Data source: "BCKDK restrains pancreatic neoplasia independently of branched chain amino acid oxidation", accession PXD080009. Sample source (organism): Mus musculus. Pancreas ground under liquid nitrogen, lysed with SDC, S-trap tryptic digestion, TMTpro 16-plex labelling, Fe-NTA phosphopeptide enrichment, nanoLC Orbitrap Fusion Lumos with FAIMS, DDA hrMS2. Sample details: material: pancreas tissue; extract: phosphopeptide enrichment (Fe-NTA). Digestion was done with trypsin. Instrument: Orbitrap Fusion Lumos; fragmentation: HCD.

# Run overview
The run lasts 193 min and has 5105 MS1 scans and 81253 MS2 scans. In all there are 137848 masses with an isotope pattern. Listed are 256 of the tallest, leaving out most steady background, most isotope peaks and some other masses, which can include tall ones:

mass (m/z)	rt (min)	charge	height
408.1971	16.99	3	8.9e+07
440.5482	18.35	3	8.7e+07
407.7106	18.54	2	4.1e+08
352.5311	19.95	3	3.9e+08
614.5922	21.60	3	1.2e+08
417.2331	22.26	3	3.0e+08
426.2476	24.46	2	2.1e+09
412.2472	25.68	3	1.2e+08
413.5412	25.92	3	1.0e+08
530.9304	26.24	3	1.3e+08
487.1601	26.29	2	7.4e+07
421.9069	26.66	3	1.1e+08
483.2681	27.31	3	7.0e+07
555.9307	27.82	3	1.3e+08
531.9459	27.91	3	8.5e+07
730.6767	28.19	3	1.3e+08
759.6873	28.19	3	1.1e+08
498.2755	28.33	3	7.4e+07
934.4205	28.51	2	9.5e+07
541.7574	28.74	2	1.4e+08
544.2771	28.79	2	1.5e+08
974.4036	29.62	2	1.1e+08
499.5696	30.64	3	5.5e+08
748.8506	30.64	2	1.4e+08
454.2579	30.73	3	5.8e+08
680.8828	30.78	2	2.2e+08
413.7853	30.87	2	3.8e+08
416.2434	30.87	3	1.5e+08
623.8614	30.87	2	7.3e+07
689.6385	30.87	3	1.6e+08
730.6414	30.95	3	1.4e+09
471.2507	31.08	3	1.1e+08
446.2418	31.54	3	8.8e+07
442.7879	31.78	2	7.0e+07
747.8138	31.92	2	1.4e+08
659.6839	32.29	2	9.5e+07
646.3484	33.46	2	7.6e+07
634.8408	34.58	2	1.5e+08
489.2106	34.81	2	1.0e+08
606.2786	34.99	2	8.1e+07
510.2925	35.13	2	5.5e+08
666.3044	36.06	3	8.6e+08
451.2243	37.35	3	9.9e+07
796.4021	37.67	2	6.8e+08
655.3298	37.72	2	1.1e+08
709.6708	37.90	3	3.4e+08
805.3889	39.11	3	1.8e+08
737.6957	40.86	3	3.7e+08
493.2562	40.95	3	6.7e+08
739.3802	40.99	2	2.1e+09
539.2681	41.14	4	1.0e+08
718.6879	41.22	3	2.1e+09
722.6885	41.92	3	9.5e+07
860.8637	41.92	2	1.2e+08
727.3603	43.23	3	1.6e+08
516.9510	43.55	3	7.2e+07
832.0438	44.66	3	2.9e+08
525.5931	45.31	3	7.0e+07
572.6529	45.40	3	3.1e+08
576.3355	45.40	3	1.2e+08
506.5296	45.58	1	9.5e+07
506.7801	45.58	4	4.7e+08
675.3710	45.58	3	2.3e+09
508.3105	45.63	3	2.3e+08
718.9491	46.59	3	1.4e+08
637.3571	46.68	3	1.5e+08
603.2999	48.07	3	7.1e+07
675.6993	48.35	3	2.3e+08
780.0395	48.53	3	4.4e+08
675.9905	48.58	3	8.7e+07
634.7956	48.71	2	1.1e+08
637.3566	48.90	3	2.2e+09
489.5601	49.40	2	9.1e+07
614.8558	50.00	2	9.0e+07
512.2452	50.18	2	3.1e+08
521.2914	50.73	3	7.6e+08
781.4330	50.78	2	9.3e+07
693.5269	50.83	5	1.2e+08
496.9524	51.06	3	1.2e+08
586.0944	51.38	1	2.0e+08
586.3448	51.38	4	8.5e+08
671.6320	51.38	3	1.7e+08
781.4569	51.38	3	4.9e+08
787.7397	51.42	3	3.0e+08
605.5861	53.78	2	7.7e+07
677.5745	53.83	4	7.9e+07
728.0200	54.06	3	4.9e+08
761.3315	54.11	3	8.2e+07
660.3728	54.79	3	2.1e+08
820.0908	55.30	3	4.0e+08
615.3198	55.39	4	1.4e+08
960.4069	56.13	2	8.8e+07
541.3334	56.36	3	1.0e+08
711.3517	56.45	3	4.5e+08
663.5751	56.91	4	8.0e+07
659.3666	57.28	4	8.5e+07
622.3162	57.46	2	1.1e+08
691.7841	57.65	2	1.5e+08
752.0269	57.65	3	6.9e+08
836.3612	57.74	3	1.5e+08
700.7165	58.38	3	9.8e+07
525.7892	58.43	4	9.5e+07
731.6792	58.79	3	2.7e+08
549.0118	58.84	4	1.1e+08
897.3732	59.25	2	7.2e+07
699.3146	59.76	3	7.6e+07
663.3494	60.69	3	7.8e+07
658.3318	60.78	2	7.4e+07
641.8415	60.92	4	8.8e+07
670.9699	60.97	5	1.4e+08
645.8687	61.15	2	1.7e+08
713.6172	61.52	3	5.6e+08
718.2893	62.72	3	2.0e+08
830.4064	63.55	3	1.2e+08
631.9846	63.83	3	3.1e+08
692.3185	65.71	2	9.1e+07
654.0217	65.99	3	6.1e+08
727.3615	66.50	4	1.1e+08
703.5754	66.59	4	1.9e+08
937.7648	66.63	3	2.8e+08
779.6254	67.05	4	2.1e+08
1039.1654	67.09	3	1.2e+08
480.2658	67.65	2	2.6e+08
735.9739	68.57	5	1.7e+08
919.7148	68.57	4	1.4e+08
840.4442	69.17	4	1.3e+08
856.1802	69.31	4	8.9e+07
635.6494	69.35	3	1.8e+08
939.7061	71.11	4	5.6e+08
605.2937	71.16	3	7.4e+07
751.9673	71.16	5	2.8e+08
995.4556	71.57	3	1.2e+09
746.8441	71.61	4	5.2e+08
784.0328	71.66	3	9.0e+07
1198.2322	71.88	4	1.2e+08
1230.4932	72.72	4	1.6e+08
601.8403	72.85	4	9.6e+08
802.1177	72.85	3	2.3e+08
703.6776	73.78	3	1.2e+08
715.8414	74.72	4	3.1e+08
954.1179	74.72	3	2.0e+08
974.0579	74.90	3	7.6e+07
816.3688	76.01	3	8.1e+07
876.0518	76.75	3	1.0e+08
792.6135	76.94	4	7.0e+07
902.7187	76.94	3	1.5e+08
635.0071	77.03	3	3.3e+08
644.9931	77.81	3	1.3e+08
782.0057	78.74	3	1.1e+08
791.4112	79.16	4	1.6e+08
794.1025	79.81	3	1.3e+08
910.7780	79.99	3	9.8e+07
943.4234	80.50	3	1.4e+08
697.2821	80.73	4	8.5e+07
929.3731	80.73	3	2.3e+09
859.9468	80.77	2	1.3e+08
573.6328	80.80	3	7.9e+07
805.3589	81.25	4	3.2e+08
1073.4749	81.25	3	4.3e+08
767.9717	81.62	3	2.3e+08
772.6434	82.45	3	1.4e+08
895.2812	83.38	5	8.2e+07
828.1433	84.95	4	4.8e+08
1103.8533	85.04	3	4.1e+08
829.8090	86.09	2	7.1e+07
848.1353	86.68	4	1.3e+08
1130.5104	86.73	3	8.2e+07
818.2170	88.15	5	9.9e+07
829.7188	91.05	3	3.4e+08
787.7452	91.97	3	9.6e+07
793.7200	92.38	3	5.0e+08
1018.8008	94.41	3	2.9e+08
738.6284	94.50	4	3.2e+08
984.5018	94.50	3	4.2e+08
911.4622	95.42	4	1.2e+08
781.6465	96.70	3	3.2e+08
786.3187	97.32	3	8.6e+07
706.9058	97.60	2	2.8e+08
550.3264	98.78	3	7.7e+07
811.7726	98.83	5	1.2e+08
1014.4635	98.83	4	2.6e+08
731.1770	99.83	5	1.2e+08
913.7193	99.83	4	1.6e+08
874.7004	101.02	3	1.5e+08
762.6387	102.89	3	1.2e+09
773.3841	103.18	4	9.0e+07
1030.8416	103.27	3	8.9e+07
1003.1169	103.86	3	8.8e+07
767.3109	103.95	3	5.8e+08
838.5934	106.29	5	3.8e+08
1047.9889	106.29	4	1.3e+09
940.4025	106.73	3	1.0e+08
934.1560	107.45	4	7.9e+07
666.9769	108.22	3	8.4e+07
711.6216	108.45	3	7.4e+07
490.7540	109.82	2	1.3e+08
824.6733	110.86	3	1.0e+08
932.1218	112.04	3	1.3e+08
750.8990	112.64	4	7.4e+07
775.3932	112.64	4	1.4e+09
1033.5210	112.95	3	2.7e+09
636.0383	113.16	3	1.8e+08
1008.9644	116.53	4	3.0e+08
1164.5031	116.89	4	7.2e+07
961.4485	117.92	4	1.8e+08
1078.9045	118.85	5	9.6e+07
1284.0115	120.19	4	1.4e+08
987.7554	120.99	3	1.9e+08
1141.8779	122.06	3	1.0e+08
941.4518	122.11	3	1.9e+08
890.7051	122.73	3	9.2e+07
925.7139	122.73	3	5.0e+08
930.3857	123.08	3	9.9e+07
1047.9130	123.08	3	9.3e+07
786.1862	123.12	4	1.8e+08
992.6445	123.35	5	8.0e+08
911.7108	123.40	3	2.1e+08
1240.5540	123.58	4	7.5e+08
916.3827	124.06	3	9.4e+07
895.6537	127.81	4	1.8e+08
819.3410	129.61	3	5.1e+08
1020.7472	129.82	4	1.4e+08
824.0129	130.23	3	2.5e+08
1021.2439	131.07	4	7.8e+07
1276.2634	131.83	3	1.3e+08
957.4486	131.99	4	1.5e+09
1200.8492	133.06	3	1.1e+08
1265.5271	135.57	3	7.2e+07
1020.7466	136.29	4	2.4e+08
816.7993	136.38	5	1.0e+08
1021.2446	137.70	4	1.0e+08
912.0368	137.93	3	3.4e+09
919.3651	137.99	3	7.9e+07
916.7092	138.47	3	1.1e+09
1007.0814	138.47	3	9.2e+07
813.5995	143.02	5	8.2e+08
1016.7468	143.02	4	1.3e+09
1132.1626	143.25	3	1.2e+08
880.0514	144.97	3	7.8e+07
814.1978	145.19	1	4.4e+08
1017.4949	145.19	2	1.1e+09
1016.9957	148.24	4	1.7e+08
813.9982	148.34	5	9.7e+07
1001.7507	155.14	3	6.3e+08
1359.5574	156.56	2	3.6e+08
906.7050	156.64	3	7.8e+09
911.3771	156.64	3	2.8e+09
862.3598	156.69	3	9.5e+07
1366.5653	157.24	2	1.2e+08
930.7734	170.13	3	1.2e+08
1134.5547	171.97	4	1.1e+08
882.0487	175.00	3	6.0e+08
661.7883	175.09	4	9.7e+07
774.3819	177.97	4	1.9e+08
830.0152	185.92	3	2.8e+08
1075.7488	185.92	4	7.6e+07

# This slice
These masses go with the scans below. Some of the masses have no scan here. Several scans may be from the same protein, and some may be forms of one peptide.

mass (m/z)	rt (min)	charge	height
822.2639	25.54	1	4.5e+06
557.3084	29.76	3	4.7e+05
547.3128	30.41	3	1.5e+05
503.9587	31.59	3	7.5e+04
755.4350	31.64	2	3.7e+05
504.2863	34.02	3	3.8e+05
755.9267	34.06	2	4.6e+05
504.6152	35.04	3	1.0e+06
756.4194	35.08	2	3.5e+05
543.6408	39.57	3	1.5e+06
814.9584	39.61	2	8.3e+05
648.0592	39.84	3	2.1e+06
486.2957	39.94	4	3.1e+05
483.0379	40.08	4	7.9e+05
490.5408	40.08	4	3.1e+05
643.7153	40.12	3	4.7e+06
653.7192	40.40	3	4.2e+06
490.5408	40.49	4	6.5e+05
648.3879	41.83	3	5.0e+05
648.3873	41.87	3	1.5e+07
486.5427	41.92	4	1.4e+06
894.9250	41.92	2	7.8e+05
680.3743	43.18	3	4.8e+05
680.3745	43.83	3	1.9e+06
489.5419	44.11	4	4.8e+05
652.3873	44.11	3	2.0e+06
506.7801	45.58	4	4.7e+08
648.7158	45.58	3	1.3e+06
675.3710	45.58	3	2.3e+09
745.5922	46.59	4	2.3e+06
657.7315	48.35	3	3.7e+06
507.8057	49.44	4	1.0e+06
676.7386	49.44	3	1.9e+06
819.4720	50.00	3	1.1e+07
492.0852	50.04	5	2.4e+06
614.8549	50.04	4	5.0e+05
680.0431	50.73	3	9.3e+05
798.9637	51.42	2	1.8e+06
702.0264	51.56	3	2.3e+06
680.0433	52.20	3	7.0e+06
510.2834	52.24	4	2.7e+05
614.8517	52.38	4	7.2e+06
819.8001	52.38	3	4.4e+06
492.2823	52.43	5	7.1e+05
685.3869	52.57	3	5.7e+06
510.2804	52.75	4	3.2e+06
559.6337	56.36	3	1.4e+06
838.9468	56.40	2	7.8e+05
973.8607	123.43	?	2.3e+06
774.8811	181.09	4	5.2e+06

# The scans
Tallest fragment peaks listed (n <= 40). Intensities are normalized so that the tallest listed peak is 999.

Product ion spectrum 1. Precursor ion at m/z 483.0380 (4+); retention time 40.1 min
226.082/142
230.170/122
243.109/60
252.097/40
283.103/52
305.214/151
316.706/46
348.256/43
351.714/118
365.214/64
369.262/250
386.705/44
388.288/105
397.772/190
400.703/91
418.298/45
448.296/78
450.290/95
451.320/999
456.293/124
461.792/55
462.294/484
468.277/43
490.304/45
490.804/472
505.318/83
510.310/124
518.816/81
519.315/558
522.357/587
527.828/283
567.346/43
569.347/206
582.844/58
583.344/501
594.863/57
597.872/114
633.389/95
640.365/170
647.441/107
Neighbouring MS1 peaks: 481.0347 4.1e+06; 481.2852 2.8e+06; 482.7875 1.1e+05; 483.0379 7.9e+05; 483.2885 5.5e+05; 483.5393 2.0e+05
Assignments:
mz,ion
243.109,QN internal
305.214,whole tag
369.262,b1++
397.772,b2++
451.320,y1
462.294,b3++
490.804,b4++
510.310,b5-H2O++
519.315,b5++
522.357,y2
583.344,b6++
633.389,y3-NH3
640.365,b7++
Leading candidate: (+304.21)-K(+304.21)GEGGQNQAK(+304.21)
Posterior probability: 99%
Next best: none

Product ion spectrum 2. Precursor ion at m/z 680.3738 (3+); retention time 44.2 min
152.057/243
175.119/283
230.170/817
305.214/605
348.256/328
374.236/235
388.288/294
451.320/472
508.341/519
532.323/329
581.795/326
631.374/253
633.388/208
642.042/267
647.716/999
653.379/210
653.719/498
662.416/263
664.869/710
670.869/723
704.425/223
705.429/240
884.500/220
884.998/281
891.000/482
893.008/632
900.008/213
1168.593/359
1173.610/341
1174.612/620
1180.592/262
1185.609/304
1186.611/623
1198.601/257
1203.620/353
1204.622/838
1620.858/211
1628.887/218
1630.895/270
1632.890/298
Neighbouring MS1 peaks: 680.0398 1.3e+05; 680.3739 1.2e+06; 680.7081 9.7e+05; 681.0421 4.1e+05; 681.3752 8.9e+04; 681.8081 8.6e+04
Assignments:
mz,ion
305.214,whole tag
451.320,y1
508.341,y2
532.323,b5-H3PO4++
647.716,precursor-H3PO4+++
653.379,b7-H3PO4++
1204.622,y9-H3PO4
Leading candidate: (+304.21)-K(+304.21)GEGT(+79.97)QNQGK(+304.21)
Posterior probability: 99%
Next best: none

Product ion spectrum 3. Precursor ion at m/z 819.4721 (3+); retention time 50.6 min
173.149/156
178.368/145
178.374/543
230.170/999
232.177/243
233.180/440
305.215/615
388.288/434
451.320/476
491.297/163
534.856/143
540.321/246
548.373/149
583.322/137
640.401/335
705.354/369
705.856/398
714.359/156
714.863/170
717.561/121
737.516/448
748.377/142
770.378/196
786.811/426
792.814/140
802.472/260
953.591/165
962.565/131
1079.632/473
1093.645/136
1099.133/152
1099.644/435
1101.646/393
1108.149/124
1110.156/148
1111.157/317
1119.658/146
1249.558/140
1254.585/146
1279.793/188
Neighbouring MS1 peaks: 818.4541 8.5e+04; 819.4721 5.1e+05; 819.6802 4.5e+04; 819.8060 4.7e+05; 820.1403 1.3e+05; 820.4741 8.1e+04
Assignments:
mz,ion
305.215,whole tag
451.320,y1
534.856,y4++
540.321,b5-H3PO4++
640.401,y6++
737.516,b1
786.811,precursor-H3PO4+++
953.591,b3
1079.632,b5-H3PO4
1279.793,y6
Leading candidate: (+304.21)-K(+304.21)SEGS(+79.97)PNQGK(+304.21)K(+304.21)
Posterior probability: 98%
Next best: none

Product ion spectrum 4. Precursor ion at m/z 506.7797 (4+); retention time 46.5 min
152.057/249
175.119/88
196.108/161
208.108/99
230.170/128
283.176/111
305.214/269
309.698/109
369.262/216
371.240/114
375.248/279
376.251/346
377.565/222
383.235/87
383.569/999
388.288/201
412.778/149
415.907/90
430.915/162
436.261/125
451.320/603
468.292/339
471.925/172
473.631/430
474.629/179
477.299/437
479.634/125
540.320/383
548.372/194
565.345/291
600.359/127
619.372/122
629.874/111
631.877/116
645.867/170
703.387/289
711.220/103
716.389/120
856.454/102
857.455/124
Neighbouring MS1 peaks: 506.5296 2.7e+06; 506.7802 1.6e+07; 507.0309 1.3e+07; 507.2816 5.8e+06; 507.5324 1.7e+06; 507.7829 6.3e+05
Assignments:
mz,ion
305.214,whole tag
369.262,b1++
412.778,b2++
451.320,y1
468.292,b3-H2O++
477.299,b3++
540.320,b5-H3PO4++
619.372,y3-NH3
645.867,b7-H3PO4++
Leading candidate: (+304.21)-K(+304.21)SEGS(+79.97)PNQGK(+304.21)
Posterior probability: 98%
Next best: none

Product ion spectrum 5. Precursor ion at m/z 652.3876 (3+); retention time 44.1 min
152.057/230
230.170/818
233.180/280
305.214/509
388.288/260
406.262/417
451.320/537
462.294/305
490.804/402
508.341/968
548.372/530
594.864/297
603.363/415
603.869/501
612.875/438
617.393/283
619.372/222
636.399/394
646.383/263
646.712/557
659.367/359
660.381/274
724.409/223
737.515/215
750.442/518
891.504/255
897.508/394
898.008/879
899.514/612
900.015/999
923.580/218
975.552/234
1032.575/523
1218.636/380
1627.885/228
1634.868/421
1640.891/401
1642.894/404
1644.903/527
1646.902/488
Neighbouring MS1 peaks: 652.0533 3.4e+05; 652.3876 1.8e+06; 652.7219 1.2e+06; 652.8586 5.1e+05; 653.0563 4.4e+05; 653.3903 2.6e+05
Assignments:
mz,ion
305.214,whole tag
451.320,y1
462.294,b3++
490.804,b4++
508.341,y2
603.363,b6++
603.869,b6++ isotope
619.372,y3-NH3
636.399,y3
646.383,precursor-H2O+++
646.712,precursor-NH3+++
660.381,b7++
724.409,b8++
737.515,b1
750.442,y4
923.580,b3
975.552,y6
1032.575,y7
1218.636,y9
Leading candidate: (+304.21)-K(+304.21)GEGPQNQGK(+304.21)
Posterior probability: 99%
Next best: none

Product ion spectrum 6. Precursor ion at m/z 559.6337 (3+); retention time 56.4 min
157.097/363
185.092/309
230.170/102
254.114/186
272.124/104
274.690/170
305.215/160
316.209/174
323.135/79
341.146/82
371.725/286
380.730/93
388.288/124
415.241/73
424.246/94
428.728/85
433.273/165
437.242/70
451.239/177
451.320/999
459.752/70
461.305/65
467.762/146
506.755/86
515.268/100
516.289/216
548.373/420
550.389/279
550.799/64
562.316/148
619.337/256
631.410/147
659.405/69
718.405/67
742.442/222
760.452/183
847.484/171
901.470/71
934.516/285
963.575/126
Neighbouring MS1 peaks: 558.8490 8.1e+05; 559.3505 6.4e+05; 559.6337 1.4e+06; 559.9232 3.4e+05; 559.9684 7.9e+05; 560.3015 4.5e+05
Assignments:
mz,ion
305.215,whole tag
433.273,b1
451.320,y1
550.389,y2
562.316,b2
619.337,b3
718.405,b4
901.470,b6-H3PO4
Leading candidate: (+304.21)-QEGVS(+79.97)NQVK(+304.21)
Posterior probability: 99%
Next best: none

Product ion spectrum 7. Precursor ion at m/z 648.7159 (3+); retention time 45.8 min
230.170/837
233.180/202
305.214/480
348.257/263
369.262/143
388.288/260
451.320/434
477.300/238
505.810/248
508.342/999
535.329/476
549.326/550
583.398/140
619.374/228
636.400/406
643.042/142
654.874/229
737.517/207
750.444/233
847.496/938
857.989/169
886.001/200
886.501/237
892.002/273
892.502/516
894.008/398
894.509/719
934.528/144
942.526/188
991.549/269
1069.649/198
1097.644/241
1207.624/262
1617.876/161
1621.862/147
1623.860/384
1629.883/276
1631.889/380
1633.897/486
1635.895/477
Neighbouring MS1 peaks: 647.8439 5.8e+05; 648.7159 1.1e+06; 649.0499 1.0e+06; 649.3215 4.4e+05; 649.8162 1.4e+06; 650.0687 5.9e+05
Against scan 4, this peptide measures about 79.96 Da lighter. Shared peaks include scan 4's b1++, b3++ and y1.
Assignments:
mz,ion
305.214,whole tag
369.262,b1++
451.320,y1
477.300,b3++
505.810,b4++
508.342,y2
549.326,b5++
619.374,y3-NH3
636.400,y3
643.042,precursor-NH3+++
654.874,b7++
737.517,b1
750.444,y4
847.496,y5
934.528,y6
991.549,y7
1069.649,a5
1097.644,b5
1207.624,y9
Leading candidate: (+304.21)-K(+304.21)SEGSPNQGK(+304.21)
Posterior probability: 99%
Next best: none

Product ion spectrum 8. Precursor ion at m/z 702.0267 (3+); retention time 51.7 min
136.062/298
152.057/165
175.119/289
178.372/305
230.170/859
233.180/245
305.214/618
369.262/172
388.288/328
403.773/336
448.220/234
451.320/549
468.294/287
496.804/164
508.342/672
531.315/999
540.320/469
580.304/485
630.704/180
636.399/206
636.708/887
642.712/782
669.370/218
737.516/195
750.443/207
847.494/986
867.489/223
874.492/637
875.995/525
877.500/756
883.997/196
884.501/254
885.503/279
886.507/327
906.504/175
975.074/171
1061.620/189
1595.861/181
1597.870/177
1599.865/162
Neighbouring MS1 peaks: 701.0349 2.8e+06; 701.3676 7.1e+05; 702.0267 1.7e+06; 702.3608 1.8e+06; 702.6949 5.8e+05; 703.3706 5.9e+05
Against scan 7, this peptide measures about 159.93 Da heavier. Shared peaks include that scan's b1, b1++, y1, y2, y3, y4 and y5.
Assignments:
mz,ion
305.214,whole tag
369.262,b1++
403.773,b2-H3PO4++
451.320,y1
468.294,b3-H3PO4++
496.804,b4-H3PO4++
508.342,y2
580.304,b5-H3PO4++
636.399,y3
669.370,precursor-H3PO4+++
737.516,b1
750.443,y4
847.494,y5
886.507,b2-H2O
Leading candidate: (+304.21)-K(+304.21)S(+79.97)EGS(+79.97)PNQGK(+304.21)
Posterior probability: 99%
Next best: none

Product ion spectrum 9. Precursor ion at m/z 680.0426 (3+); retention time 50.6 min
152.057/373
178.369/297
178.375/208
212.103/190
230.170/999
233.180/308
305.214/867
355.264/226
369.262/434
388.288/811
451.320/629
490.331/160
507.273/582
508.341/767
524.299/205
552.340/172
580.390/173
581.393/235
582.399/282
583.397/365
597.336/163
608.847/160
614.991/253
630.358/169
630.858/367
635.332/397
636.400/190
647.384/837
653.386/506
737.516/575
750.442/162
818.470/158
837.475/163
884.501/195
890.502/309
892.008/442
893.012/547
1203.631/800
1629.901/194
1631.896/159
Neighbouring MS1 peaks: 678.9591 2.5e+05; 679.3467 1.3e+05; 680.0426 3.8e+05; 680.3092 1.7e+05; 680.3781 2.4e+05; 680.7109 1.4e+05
Assignments:
mz,ion
305.214,whole tag
369.262,b1++
451.320,y1
490.331,y2-H2O
508.341,y2
552.340,b5-H3PO4++
636.400,y3
647.384,precursor-H3PO4+++
737.516,b1
750.442,y4
837.475,y5
1203.631,y9-H3PO4
Leading candidate: (+304.21)-K(+304.21)PEGT(+79.97)SNQGK(+304.21)
Posterior probability: 98%
Next best: none

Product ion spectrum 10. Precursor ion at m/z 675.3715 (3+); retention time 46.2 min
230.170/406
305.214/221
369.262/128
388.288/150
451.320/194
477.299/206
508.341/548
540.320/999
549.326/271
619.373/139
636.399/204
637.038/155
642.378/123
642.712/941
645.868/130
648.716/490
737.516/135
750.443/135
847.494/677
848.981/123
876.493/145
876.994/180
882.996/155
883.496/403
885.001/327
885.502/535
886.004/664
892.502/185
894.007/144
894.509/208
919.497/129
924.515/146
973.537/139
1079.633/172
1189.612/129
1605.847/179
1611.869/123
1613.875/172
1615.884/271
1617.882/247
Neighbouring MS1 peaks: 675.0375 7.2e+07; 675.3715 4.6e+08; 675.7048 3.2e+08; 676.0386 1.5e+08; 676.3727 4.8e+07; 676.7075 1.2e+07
The same neutral mass as scan 4, in a different charge state and at about the same time. Recurring here: that scan's b1++, b3++ and y1.
Assignments:
mz,ion
305.214,whole tag
369.262,b1++
451.320,y1
477.299,b3++
508.341,y2
540.320,b5-H3PO4++
619.373,y3-NH3
636.399,y3
642.712,precursor-H3PO4+++
645.868,b7-H3PO4++
737.516,b1
750.443,y4
847.494,y5
973.537,y7-H3PO4
1079.633,b5-H3PO4
1189.612,y9-H3PO4
Leading candidate: (+304.21)-K(+304.21)SEGS(+79.97)PNQGK(+304.21)
Posterior probability: 99%
Next best: none

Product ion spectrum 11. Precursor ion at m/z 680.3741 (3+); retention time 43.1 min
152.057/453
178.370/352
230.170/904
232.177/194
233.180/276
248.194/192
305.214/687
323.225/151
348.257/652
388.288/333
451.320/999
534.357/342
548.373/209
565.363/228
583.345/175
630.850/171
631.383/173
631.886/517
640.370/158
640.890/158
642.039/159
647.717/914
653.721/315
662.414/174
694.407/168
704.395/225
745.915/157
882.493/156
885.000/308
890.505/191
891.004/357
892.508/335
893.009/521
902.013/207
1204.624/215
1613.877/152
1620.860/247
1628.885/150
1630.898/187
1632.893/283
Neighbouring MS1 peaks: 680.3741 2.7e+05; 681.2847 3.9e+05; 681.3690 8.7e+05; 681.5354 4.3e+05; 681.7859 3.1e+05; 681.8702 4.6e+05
Assignments:
mz,ion
305.214,whole tag
451.320,y1
534.357,y2-H3PO4
583.345,b6++
640.370,b7++
647.717,precursor-H3PO4+++
662.414,y3-H3PO4
704.395,b8++
745.915,b9-H3PO4++
1204.624,y9-H3PO4
Leading candidate: (+304.21)-K(+304.21)GEGGQNQT(+79.97)K(+304.21)
Posterior probability: 99%
Next best: none

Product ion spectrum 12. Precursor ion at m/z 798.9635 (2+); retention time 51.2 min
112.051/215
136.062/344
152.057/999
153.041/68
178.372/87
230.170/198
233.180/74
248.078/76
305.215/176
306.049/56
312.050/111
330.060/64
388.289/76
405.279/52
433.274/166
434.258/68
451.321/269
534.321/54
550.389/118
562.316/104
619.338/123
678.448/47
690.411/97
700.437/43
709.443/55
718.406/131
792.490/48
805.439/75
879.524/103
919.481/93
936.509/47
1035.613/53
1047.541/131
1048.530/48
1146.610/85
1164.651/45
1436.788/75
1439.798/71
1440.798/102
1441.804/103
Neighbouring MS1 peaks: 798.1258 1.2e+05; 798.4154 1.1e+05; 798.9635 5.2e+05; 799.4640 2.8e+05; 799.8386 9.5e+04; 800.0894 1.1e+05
Compared with scan 6, this peptide measures about 79.97 Da lighter. The peaks in common include that scan's b1, b2, b3, b4, y1 and y2.
Assignments:
mz,ion
305.215,whole tag
405.279,a1
433.274,b1
451.321,y1
534.321,a2
550.389,y2
562.316,b2
619.338,b3
678.448,y3
690.411,a4
718.406,b4
792.490,y4
805.439,b5
879.524,y5
919.481,b6
1035.613,y7
1047.541,b7
1146.610,b8
1164.651,y8
Leading candidate: (+304.21)-QEGVSNQVK(+304.21)
Posterior probability: 99%
Next best: none

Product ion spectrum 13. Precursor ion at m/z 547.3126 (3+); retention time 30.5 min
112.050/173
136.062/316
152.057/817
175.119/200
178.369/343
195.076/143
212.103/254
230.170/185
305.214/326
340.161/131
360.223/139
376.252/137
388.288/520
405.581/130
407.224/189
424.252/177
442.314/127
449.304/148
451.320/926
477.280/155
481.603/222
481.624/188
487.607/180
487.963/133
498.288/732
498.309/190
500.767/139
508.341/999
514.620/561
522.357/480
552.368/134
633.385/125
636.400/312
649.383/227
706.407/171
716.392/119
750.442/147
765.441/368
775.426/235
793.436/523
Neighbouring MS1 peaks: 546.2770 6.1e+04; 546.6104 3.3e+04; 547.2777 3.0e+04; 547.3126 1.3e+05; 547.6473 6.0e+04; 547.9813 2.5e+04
Relative to scan 7, this peptide measures about 304.21 Da lighter. The peaks in common include scan 7's y1, y2, y3 and y4. Moved by the same mass: scan 7's b5 to 793.436.
Assignments:
mz,ion
305.214,whole tag
340.161,PNQ internal
424.252,y5++
451.320,y1
508.341,y2
636.400,y3
649.383,b3
706.407,b4
750.442,y4
765.441,a5
775.426,b5-H2O
793.436,b5
Leading candidate: K(+304.21)SEGSPNQGK(+304.21)
Posterior probability: 95%
Next best: none

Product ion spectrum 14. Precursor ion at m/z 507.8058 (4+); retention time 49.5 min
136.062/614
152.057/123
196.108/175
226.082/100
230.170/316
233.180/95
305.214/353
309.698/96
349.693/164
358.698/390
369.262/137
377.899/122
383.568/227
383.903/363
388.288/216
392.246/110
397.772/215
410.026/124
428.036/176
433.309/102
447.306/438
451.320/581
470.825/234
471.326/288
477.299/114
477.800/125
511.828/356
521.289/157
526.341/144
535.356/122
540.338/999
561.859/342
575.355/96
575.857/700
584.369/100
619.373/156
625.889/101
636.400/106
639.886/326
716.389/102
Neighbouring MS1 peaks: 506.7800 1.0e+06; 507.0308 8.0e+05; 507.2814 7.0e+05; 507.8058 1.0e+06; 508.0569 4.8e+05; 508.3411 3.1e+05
Assignments:
mz,ion
305.214,whole tag
369.262,b1++
397.772,b2++
433.309,y1-H2O
447.306,b3++
451.320,y1
511.828,b4++
540.338,b5++
575.857,b6++
619.373,y3-NH3
636.400,y3
639.886,b7++
Leading candidate: (+304.21)-K(+304.21)GVEGAQNQGK(+304.21)
Posterior probability: 99%
Next best: none

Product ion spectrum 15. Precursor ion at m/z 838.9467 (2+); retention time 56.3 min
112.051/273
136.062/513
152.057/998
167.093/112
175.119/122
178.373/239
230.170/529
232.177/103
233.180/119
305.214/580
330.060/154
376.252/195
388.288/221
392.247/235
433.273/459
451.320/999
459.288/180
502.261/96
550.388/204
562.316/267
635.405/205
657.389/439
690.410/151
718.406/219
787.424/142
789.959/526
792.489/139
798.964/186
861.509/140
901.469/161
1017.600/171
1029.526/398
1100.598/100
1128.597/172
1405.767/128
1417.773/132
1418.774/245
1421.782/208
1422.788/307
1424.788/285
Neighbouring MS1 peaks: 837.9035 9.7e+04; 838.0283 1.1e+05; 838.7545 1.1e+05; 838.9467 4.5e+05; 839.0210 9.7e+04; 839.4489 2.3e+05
Same neutral mass as scan 6, at another charge and at about the same time. Shared peaks include that scan's b1, b2, b4, y1 and y2.
Assignments:
mz,ion
305.214,whole tag
433.273,b1
451.320,y1
550.388,y2
562.316,b2
690.410,a4
718.406,b4
787.424,b5-H3PO4
789.959,precursor-H3PO4++
792.489,y4
861.509,y5-H3PO4
901.469,b6-H3PO4
1017.600,y7-H3PO4
1029.526,b7-H3PO4
1128.597,b8-H3PO4
Leading candidate: (+304.21)-QEGVS(+79.97)NQVK(+304.21)
Posterior probability: 99%
Next best: none

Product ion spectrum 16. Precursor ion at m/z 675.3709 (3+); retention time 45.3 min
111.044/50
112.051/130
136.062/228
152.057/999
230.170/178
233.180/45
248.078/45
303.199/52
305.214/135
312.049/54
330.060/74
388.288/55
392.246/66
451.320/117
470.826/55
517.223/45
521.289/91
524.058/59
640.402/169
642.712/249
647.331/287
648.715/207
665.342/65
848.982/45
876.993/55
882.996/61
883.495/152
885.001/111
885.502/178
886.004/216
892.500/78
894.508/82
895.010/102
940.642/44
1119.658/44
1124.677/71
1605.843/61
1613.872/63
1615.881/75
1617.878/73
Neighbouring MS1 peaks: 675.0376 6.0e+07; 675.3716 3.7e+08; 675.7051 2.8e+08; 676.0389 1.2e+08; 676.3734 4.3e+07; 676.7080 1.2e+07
Compared with scan 3, the neutral mass is about 432.30 Da lighter. Recurring here: scan 3's y1 and y6++. Moved by the same mass: that scan's b3 to 521.289 (b2 here).
Assignments:
mz,ion
305.214,whole tag
392.246,b1
451.320,y1
470.826,y3++
521.289,b2
640.402,y6++
642.712,precursor-H3PO4+++
647.331,b4-H3PO4
940.642,y3
Leading candidate: (+304.21)-SEGS(+79.97)PNQGK(+304.21)K(+304.21)
Posterior probability: 99%
Next best: none

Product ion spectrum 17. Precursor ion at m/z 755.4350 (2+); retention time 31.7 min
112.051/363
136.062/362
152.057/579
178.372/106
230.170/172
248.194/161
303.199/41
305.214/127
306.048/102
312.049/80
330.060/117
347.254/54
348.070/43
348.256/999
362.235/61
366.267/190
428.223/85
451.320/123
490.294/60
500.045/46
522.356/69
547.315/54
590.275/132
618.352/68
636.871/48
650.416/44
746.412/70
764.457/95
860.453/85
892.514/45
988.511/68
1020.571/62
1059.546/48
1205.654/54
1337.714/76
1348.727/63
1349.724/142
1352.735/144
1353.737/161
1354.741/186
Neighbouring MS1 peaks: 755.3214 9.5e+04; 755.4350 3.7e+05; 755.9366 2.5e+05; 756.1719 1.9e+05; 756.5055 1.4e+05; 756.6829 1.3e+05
Assignments:
mz,ion
305.214,whole tag
362.235,b1
451.320,y1
490.294,b2
522.356,y2
547.315,b3
618.352,b4
650.416,y3
746.412,b5
764.457,y4
860.453,b6
892.514,y5
988.511,b7
1020.571,y7
1059.546,b8
Leading candidate: (+304.21)-GQGAQNQAK(+304.21)
Posterior probability: 99%
Next best: none

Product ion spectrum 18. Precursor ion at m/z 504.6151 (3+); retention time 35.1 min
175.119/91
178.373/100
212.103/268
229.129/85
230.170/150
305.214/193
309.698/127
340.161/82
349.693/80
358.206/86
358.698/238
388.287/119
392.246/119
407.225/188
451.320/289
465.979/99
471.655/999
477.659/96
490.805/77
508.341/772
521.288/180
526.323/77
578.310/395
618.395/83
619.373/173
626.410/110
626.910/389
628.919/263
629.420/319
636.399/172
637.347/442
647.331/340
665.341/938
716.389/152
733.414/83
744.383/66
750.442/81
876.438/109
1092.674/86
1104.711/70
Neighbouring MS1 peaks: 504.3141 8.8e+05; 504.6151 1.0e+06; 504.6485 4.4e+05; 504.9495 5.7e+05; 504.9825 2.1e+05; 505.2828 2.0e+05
Against scan 13, the neutral mass is about 128.09 Da lighter. Shared peaks include that scan's y1, y2, y3 and y4. Moved by the same mass: that scan's b3 to 521.288 (b2 here), b4 to 578.310 (b3 here), b5 to 665.341 (b4 here).
Assignments:
mz,ion
212.103,PN internal
305.214,whole tag
340.161,PNQ internal
392.246,b1
451.320,y1
508.341,y2
521.288,b2
578.310,b3
619.373,y3-NH3
636.399,y3
637.347,a4
647.331,b4-H2O
665.341,b4
733.414,y4-NH3
744.383,b5-H2O
750.442,y4
876.438,b6
Leading candidate: (+304.21)-SEGSPNQGK(+304.21)
Posterior probability: 99%
Next best: none

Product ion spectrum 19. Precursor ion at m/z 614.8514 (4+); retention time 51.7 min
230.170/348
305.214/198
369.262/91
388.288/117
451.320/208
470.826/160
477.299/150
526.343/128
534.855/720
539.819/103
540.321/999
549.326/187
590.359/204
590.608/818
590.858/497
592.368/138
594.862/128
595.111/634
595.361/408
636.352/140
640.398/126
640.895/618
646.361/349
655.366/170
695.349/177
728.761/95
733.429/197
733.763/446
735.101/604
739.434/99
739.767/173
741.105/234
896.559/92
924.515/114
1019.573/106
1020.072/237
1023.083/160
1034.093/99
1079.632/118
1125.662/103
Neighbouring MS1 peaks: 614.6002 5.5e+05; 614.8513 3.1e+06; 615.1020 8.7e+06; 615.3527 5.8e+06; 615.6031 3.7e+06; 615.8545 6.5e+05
The same neutral mass as scan 3, at another charge. The peaks in common include scan 3's y1, y4++ and y6++.
Assignments:
mz,ion
305.214,whole tag
369.262,b1++
451.320,y1
470.826,y3++
477.299,b3++
526.343,y4-NH3++
534.855,y4++
540.321,b5-H3PO4++
590.359,precursor-H3PO4++++
640.398,y6++
1079.632,b5-H3PO4
Leading candidate: (+304.21)-K(+304.21)SEGS(+79.97)PNQGK(+304.21)K(+304.21)
Posterior probability: 90%
Next best: none

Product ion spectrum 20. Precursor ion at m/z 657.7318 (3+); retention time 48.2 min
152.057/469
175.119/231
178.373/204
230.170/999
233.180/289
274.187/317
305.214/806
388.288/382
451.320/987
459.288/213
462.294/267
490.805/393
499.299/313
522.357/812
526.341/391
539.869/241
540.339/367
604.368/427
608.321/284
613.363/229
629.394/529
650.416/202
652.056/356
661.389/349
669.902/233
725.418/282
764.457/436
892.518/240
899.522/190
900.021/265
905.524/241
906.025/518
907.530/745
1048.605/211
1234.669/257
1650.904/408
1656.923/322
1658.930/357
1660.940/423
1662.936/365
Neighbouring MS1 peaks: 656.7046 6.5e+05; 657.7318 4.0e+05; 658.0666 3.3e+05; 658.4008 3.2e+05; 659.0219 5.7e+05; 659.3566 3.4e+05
Assignments:
mz,ion
305.214,whole tag
451.320,y1
462.294,b3++
490.805,b4++
522.357,y2
540.339,b5++
604.368,b6++
650.416,y3
652.056,precursor-NH3+++
661.389,b7++
725.418,b8++
764.457,y4
892.518,y5
1048.605,y7
1234.669,y9
Leading candidate: (+304.21)-K(+304.21)GEGVQNQAK(+304.21)
Posterior probability: 99%
Next best: none

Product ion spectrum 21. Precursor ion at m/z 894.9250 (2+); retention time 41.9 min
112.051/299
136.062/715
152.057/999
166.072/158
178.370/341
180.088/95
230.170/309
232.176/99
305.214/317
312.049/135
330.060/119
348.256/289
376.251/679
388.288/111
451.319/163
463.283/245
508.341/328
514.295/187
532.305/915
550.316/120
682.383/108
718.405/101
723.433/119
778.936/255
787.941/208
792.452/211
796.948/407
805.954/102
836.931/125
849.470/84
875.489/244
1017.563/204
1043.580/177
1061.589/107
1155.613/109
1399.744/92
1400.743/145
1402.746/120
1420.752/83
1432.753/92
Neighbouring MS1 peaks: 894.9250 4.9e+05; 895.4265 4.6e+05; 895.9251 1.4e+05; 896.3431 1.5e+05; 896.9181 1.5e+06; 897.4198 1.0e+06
Assignments:
mz,ion
305.214,whole tag
348.256,a1
376.251,b1
451.319,y1
463.283,b2
508.341,y2
532.305,b3-H2O
550.316,b3
718.405,b5
723.433,y4
792.452,y5-H3PO4
Leading candidate: (+304.21)-ASSPAT(+79.97)S(+79.97)SQGK(+304.21)
Posterior probability: 70%
Next best: (+304.21)-ASS(+79.97)PATS(+79.97)SQGK(+304.21) (confidence 20%)
Too few site-determining ions to place the modification firmly.

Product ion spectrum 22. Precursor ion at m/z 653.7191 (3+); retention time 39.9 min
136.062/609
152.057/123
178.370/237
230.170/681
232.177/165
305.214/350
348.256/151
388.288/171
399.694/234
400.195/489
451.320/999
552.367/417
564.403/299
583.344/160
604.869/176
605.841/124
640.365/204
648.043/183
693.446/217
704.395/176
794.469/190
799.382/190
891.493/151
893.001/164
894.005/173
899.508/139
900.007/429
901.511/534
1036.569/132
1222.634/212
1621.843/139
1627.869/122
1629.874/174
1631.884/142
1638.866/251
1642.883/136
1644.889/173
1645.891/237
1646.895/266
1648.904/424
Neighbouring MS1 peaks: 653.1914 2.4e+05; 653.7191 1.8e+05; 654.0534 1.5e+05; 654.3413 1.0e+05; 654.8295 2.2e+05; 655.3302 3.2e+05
Against scan 11, this peptide measures about 79.96 Da lighter. Recurring here: that scan's b6++, b7++, b8++ and y1.
Assignments:
mz,ion
305.214,whole tag
451.320,y1
552.367,y2
583.344,b6++
640.365,b7++
648.043,precursor-NH3+++
704.395,b8++
794.469,y4
1036.569,y7
1222.634,y9
Leading candidate: (+304.21)-K(+304.21)GEGGQNQTK(+304.21)
Posterior probability: 99%
Next best: none

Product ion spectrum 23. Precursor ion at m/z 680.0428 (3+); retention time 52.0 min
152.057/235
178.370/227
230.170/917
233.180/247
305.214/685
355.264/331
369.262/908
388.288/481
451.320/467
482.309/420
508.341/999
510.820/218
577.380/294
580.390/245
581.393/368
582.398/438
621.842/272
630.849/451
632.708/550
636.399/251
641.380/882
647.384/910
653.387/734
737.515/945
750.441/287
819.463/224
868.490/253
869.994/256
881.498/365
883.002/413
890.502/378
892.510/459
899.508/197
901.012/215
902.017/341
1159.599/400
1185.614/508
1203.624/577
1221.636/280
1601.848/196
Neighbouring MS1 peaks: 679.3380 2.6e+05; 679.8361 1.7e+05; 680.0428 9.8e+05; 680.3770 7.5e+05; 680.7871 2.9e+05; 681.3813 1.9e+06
The same precursor as scan 9. A modification may sit on another residue here, which would move the fragments between the two sites. Shared peaks include scan 9's b1, b1++, y1, y2, y3 and y4.
Assignments:
mz,ion
305.214,whole tag
369.262,b1++
451.320,y1
482.309,b3++
508.341,y2
510.820,b4++
636.399,y3
647.384,precursor-H3PO4+++
737.515,b1
750.441,y4
819.463,y5-H3PO4
1203.624,y9-H3PO4
Leading candidate: (+304.21)-K(+304.21)PEGTS(+79.97)NQGK(+304.21)
Posterior probability: 95%
Next best: none

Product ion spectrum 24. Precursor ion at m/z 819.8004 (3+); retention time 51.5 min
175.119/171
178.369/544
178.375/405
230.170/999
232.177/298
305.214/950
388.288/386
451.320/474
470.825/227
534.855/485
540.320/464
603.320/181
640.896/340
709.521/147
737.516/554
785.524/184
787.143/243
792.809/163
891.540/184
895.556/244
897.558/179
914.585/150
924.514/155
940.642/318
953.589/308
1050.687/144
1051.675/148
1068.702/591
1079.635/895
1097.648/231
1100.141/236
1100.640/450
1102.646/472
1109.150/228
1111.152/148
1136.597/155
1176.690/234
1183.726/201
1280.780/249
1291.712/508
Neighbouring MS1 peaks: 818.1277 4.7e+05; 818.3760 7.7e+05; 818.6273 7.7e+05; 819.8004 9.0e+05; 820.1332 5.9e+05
Relative to scan 3, the neutral mass is about 0.98 Da heavier. Recurring here: that scan's b1, b3, y1 and y4++. Shifted by that mass, divided by the ion's charge: that scan's y6 to 1280.780, y6++ to 640.896.
Assignments:
mz,ion
305.214,whole tag
451.320,y1
470.825,y3++
534.855,y4++
540.320,b5-H3PO4++
640.896,y6++
709.521,a1
737.516,b1
787.143,precursor-H3PO4+++
940.642,y3
953.589,b3
1050.687,y4-H2O
1051.675,y4-NH3
1068.702,y4
1079.635,b5-H3PO4
1176.690,b6-H3PO4
1183.726,y5
1280.780,y6
1291.712,b7-H3PO4
Leading candidate: (+304.21)-K(+304.21)SEGS(+79.97)PN(+0.98)QGK(+304.21)K(+304.21)
Posterior probability: 90%
Next best: none

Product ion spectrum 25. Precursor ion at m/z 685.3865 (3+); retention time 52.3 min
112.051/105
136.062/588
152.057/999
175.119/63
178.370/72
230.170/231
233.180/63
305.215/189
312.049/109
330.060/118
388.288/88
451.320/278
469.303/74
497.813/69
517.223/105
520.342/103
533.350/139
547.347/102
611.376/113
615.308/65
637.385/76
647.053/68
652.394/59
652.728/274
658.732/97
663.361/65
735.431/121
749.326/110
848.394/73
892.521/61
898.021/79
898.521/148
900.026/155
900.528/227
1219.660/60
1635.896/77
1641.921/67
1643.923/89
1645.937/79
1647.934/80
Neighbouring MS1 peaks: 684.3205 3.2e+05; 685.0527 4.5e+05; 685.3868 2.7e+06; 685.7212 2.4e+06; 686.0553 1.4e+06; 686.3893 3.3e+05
Assignments:
mz,ion
305.215,whole tag
451.320,y1
469.303,b3++
497.813,b4++
520.342,y2-H3PO4
547.347,b5++
611.376,b6++
652.728,precursor-H3PO4+++
735.431,y4-H3PO4
1219.660,y9-H3PO4
Leading candidate: (+304.21)-K(+304.21)AEGVQSQS(+79.97)K(+304.21)
Posterior probability: 95%
Next best: (+304.21)-K(+304.21)AEGVQS(+79.97)QSK(+304.21) (confidence 5%)
Too few site-determining ions to place the modification firmly.

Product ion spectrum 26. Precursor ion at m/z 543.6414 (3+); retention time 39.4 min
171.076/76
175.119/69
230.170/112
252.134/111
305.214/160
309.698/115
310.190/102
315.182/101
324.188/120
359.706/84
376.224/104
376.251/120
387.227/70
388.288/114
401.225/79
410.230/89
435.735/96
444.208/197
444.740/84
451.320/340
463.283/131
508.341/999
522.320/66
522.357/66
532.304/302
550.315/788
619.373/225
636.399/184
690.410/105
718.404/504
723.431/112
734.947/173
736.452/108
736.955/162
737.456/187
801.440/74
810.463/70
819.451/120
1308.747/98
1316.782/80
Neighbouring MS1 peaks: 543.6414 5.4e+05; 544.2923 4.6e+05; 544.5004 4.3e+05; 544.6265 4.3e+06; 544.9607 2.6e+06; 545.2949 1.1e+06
Assignments:
mz,ion
305.214,whole tag
310.190,y3-NH3++
376.251,b1
444.208,PATSS internal
451.320,y1
463.283,b2
508.341,y2
522.320,a3
532.304,b3-H2O
550.315,b3
619.373,y3-NH3
636.399,y3
690.410,a5
718.404,b5
723.431,y4
801.440,b6-H2O
810.463,y5
819.451,b6
Leading candidate: (+304.21)-ASSPATSSQGK(+304.21)
Posterior probability: 99%
Next best: none

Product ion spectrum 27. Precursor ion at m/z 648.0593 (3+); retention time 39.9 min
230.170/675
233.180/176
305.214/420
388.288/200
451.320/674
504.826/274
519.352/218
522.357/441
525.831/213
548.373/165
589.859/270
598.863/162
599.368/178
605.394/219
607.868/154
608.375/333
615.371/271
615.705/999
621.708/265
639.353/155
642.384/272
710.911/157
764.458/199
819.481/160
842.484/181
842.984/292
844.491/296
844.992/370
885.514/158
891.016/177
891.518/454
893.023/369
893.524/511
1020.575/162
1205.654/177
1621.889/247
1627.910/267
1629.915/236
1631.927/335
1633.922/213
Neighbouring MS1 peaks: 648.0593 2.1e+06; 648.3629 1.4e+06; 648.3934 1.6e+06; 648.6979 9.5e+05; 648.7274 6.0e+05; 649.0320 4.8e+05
Compared with scan 17, the neutral mass is about 432.30 Da heavier. The peaks in common include scan 17's y1, y2, y4 and y7.
Assignments:
mz,ion
305.214,whole tag
451.320,y1
522.357,y2
525.831,b5++
589.859,b6++
642.384,precursor-NH3+++
710.911,b8++
764.458,y4
1020.575,y7
1205.654,y9
Leading candidate: (+304.21)-K(+304.21)GQGAQNQAK(+304.21)
Posterior probability: 99%
Next best: none

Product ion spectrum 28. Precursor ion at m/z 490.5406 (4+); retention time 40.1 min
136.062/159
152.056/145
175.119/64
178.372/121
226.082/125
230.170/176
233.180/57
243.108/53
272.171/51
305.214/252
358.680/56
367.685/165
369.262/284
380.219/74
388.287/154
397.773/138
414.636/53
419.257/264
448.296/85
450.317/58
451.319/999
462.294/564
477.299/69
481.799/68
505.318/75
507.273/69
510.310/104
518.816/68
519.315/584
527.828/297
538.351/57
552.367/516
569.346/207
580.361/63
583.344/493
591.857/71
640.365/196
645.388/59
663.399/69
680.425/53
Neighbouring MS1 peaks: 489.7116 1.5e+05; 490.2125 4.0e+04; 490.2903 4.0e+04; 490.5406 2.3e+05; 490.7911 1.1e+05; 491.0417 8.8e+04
Same neutral mass as scan 22, in a different charge state and at about the same time. Recurring here: that scan's b6++, b7++, y1 and y2.
Assignments:
mz,ion
243.108,QN internal
305.214,whole tag
369.262,b1++
397.773,b2++
451.319,y1
462.294,b3++
481.799,b4-H2O++
510.310,b5-H2O++
519.315,b5++
552.367,y2
583.344,b6++
640.365,b7++
663.399,y3-NH3
680.425,y3
Leading candidate: (+304.21)-K(+304.21)GEGGQNQTK(+304.21)
Posterior probability: 99%
Next best: none

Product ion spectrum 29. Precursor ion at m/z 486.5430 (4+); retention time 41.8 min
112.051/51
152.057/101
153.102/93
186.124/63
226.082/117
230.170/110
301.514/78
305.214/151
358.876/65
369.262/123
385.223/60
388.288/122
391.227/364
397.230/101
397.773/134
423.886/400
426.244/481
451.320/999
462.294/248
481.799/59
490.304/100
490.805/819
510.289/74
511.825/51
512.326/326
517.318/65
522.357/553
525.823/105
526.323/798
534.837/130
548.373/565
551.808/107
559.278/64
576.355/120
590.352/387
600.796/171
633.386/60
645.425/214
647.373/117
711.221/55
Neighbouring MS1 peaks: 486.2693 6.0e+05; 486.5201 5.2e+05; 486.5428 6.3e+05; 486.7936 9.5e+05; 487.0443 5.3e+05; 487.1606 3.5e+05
Assignments:
mz,ion
305.214,whole tag
369.262,b1++
397.773,b2++
451.320,y1
462.294,b3++
481.799,b4-H2O++
490.805,b4++
517.318,b5-H2O++
522.357,y2
526.323,b5++
590.352,b6++
633.386,y3-NH3
647.373,b7++
Leading candidate: (+304.21)-K(+304.21)GEGAQNQAK(+304.21)
Posterior probability: 99%
Next best: none

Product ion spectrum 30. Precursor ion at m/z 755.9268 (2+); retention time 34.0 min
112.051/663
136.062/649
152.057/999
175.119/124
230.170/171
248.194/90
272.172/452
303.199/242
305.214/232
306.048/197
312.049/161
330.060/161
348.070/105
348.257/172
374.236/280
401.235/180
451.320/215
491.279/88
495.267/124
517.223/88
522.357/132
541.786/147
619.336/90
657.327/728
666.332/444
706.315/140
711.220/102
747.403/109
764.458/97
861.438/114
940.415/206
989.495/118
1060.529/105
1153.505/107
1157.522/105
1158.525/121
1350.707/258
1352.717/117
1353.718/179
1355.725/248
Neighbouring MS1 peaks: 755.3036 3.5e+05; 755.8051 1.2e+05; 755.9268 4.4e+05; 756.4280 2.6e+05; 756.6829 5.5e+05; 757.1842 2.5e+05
Assignments:
mz,ion
305.214,whole tag
451.320,y1
491.279,b2
522.357,y2
619.336,b4
764.458,y4
861.438,b6
989.495,b7
1060.529,b8
Leading candidate: (+304.21)-GEGAQNQAK(+304.21)
Posterior probability: 90%
Next best: none

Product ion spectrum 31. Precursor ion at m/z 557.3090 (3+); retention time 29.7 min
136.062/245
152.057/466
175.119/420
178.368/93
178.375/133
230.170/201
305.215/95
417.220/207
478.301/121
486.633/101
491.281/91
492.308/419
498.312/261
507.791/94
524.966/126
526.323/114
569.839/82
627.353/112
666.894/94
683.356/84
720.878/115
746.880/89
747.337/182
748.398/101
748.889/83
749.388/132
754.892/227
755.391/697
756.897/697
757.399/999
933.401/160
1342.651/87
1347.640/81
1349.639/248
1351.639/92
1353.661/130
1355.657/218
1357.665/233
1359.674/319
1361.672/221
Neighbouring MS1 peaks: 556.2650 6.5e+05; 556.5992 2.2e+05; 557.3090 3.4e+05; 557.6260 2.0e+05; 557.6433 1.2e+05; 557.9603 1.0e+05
Assignments:
mz,ion
175.119,y1
305.215,whole tag
417.220,y3
526.323,b5++
569.839,b6++
627.353,b7++
747.337,y7
748.398,b9++
933.401,y9
Leading candidate: (+304.21)-K(+304.21)GEGASN(+0.98)QNR
Posterior probability: 98%
Next best: none

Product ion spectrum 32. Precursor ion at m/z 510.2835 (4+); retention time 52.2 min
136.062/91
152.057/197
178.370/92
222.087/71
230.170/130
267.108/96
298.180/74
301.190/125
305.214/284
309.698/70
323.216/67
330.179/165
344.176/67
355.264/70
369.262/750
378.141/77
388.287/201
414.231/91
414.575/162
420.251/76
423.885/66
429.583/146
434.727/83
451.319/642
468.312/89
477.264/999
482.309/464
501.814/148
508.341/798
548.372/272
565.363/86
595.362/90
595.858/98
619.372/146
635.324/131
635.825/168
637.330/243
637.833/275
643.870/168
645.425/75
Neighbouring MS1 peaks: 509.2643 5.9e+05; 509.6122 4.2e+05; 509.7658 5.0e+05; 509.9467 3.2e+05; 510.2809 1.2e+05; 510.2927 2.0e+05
Same neutral mass as scan 9, at another charge, but 2 min later. A modification may sit on another residue here, which would move the fragments between the two sites. Shared peaks include that scan's b1++, y1 and y2.
Assignments:
mz,ion
305.214,whole tag
369.262,b1++
451.319,y1
482.309,b3++
501.814,b4-H2O++
508.341,y2
595.858,b6-H3PO4++
619.372,y3-NH3
Leading candidate: (+304.21)-K(+304.21)PEGTS(+79.97)NQGK(+304.21)
Posterior probability: 60%
Next best: (+304.21)-K(+304.21)PEGT(+79.97)SNQGK(+304.21) (confidence 35%)
Too few site-determining ions to place the modification firmly.

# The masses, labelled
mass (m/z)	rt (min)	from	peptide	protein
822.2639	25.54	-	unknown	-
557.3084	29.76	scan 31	(+304.21)-K(+304.21)GEGASN(+0.98)QNR	Rrbp1
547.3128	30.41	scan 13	K(+304.21)SEGSPNQGK(+304.21)	Rrbp1
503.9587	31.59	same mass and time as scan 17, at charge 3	(+304.21)-GQGAQNQAK(+304.21)	Rrbp1
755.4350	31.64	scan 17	(+304.21)-GQGAQNQAK(+304.21)	Rrbp1
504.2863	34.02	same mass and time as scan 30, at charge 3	(+304.21)-GEGAQNQAK(+304.21)	Rrbp1
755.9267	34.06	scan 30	(+304.21)-GEGAQNQAK(+304.21)	Rrbp1
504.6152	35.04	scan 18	(+304.21)-SEGSPNQGK(+304.21)	Rrbp1
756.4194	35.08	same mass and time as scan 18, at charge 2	(+304.21)-SEGSPNQGK(+304.21)	Rrbp1
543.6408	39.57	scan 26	(+304.21)-ASSPATSSQGK(+304.21)	Rrbp1
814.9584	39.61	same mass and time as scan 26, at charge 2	(+304.21)-ASSPATSSQGK(+304.21)	Rrbp1
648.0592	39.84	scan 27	(+304.21)-K(+304.21)GQGAQNQAK(+304.21)	Rrbp1
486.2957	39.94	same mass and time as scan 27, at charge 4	(+304.21)-K(+304.21)GQGAQNQAK(+304.21)	Rrbp1
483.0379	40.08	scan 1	(+304.21)-K(+304.21)GEGGQNQAK(+304.21)	Rrbp1
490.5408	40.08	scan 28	(+304.21)-K(+304.21)GEGGQNQTK(+304.21)	Rrbp1
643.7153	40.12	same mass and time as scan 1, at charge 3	(+304.21)-K(+304.21)GEGGQNQAK(+304.21)	Rrbp1
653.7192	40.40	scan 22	(+304.21)-K(+304.21)GEGGQNQTK(+304.21)	Rrbp1
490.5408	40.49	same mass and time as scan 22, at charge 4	(+304.21)-K(+304.21)GEGGQNQTK(+304.21)	Rrbp1
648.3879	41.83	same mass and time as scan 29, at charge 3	(+304.21)-K(+304.21)GEGAQNQAK(+304.21)	Rrbp1
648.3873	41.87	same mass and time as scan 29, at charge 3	(+304.21)-K(+304.21)GEGAQNQAK(+304.21)	Rrbp1
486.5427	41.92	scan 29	(+304.21)-K(+304.21)GEGAQNQAK(+304.21)	Rrbp1
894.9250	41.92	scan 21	(+304.21)-ASSPAT(+79.97)S(+79.97)SQGK(+304.21) (site uncertain)	Rrbp1
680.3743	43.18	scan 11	(+304.21)-K(+304.21)GEGGQNQT(+79.97)K(+304.21)	Rrbp1
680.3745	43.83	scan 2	(+304.21)-K(+304.21)GEGT(+79.97)QNQGK(+304.21)	Rrbp1
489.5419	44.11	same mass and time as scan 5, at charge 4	(+304.21)-K(+304.21)GEGPQNQGK(+304.21)	Rrbp1
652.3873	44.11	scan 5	(+304.21)-K(+304.21)GEGPQNQGK(+304.21)	Rrbp1
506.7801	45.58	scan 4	(+304.21)-K(+304.21)SEGS(+79.97)PNQGK(+304.21)	Rrbp1
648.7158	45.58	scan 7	(+304.21)-K(+304.21)SEGSPNQGK(+304.21)	Rrbp1
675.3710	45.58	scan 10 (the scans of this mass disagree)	(+304.21)-K(+304.21)SEGS(+79.97)PNQGK(+304.21)	Rrbp1
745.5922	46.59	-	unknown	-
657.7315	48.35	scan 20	(+304.21)-K(+304.21)GEGVQNQAK(+304.21)	Rrbp1
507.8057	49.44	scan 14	(+304.21)-K(+304.21)GVEGAQNQGK(+304.21)	Rrbp1
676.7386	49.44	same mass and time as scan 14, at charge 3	(+304.21)-K(+304.21)GVEGAQNQGK(+304.21)	Rrbp1
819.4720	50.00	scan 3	(+304.21)-K(+304.21)SEGS(+79.97)PNQGK(+304.21)K(+304.21)	Rrbp1
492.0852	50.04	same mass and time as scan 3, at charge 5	(+304.21)-K(+304.21)SEGS(+79.97)PNQGK(+304.21)K(+304.21)	Rrbp1
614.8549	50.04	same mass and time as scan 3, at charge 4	(+304.21)-K(+304.21)SEGS(+79.97)PNQGK(+304.21)K(+304.21)	Rrbp1
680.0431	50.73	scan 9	(+304.21)-K(+304.21)PEGT(+79.97)SNQGK(+304.21)	Rrbp1
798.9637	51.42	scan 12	(+304.21)-QEGVSNQVK(+304.21)	Rrbp1
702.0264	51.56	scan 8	(+304.21)-K(+304.21)S(+79.97)EGS(+79.97)PNQGK(+304.21)	Rrbp1
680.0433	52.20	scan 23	(+304.21)-K(+304.21)PEGTS(+79.97)NQGK(+304.21)	Rrbp1
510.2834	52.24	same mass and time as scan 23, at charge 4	(+304.21)-K(+304.21)PEGTS(+79.97)NQGK(+304.21)	Rrbp1
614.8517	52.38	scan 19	(+304.21)-K(+304.21)SEGS(+79.97)PNQGK(+304.21)K(+304.21)	Rrbp1
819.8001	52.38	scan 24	(+304.21)-K(+304.21)SEGS(+79.97)PN(+0.98)QGK(+304.21)K(+304.21)	Rrbp1
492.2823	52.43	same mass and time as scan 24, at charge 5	(+304.21)-K(+304.21)SEGS(+79.97)PN(+0.98)QGK(+304.21)K(+304.21)	Rrbp1
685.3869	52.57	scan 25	(+304.21)-K(+304.21)AEGVQSQS(+79.97)K(+304.21) (site uncertain)	Rrbp1
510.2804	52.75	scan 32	(+304.21)-K(+304.21)PEGTS(+79.97)NQGK(+304.21) (site uncertain)	Rrbp1
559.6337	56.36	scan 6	(+304.21)-QEGVS(+79.97)NQVK(+304.21)	Rrbp1
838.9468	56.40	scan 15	(+304.21)-QEGVS(+79.97)NQVK(+304.21)	Rrbp1
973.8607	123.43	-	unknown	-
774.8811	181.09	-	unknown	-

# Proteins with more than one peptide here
- Scans 1, 2, 3, 4, 5, 6, 7, 8, 9, 10, 11, 12, 13, 14, 15, 16, 17, 18, 19, 20, 21, 22, 23, 24, 25, 26, 27, 28, 29, 30, 31 and 32: 19 peptides of Ribosome-binding protein 1 (Rrbp1, Q99PL5). These scans cover residues 189-209, 220-229, 260-269, 370-390, 401-420, 441-450, 702-721, 732-741 and 753-772 of its 1605 residues.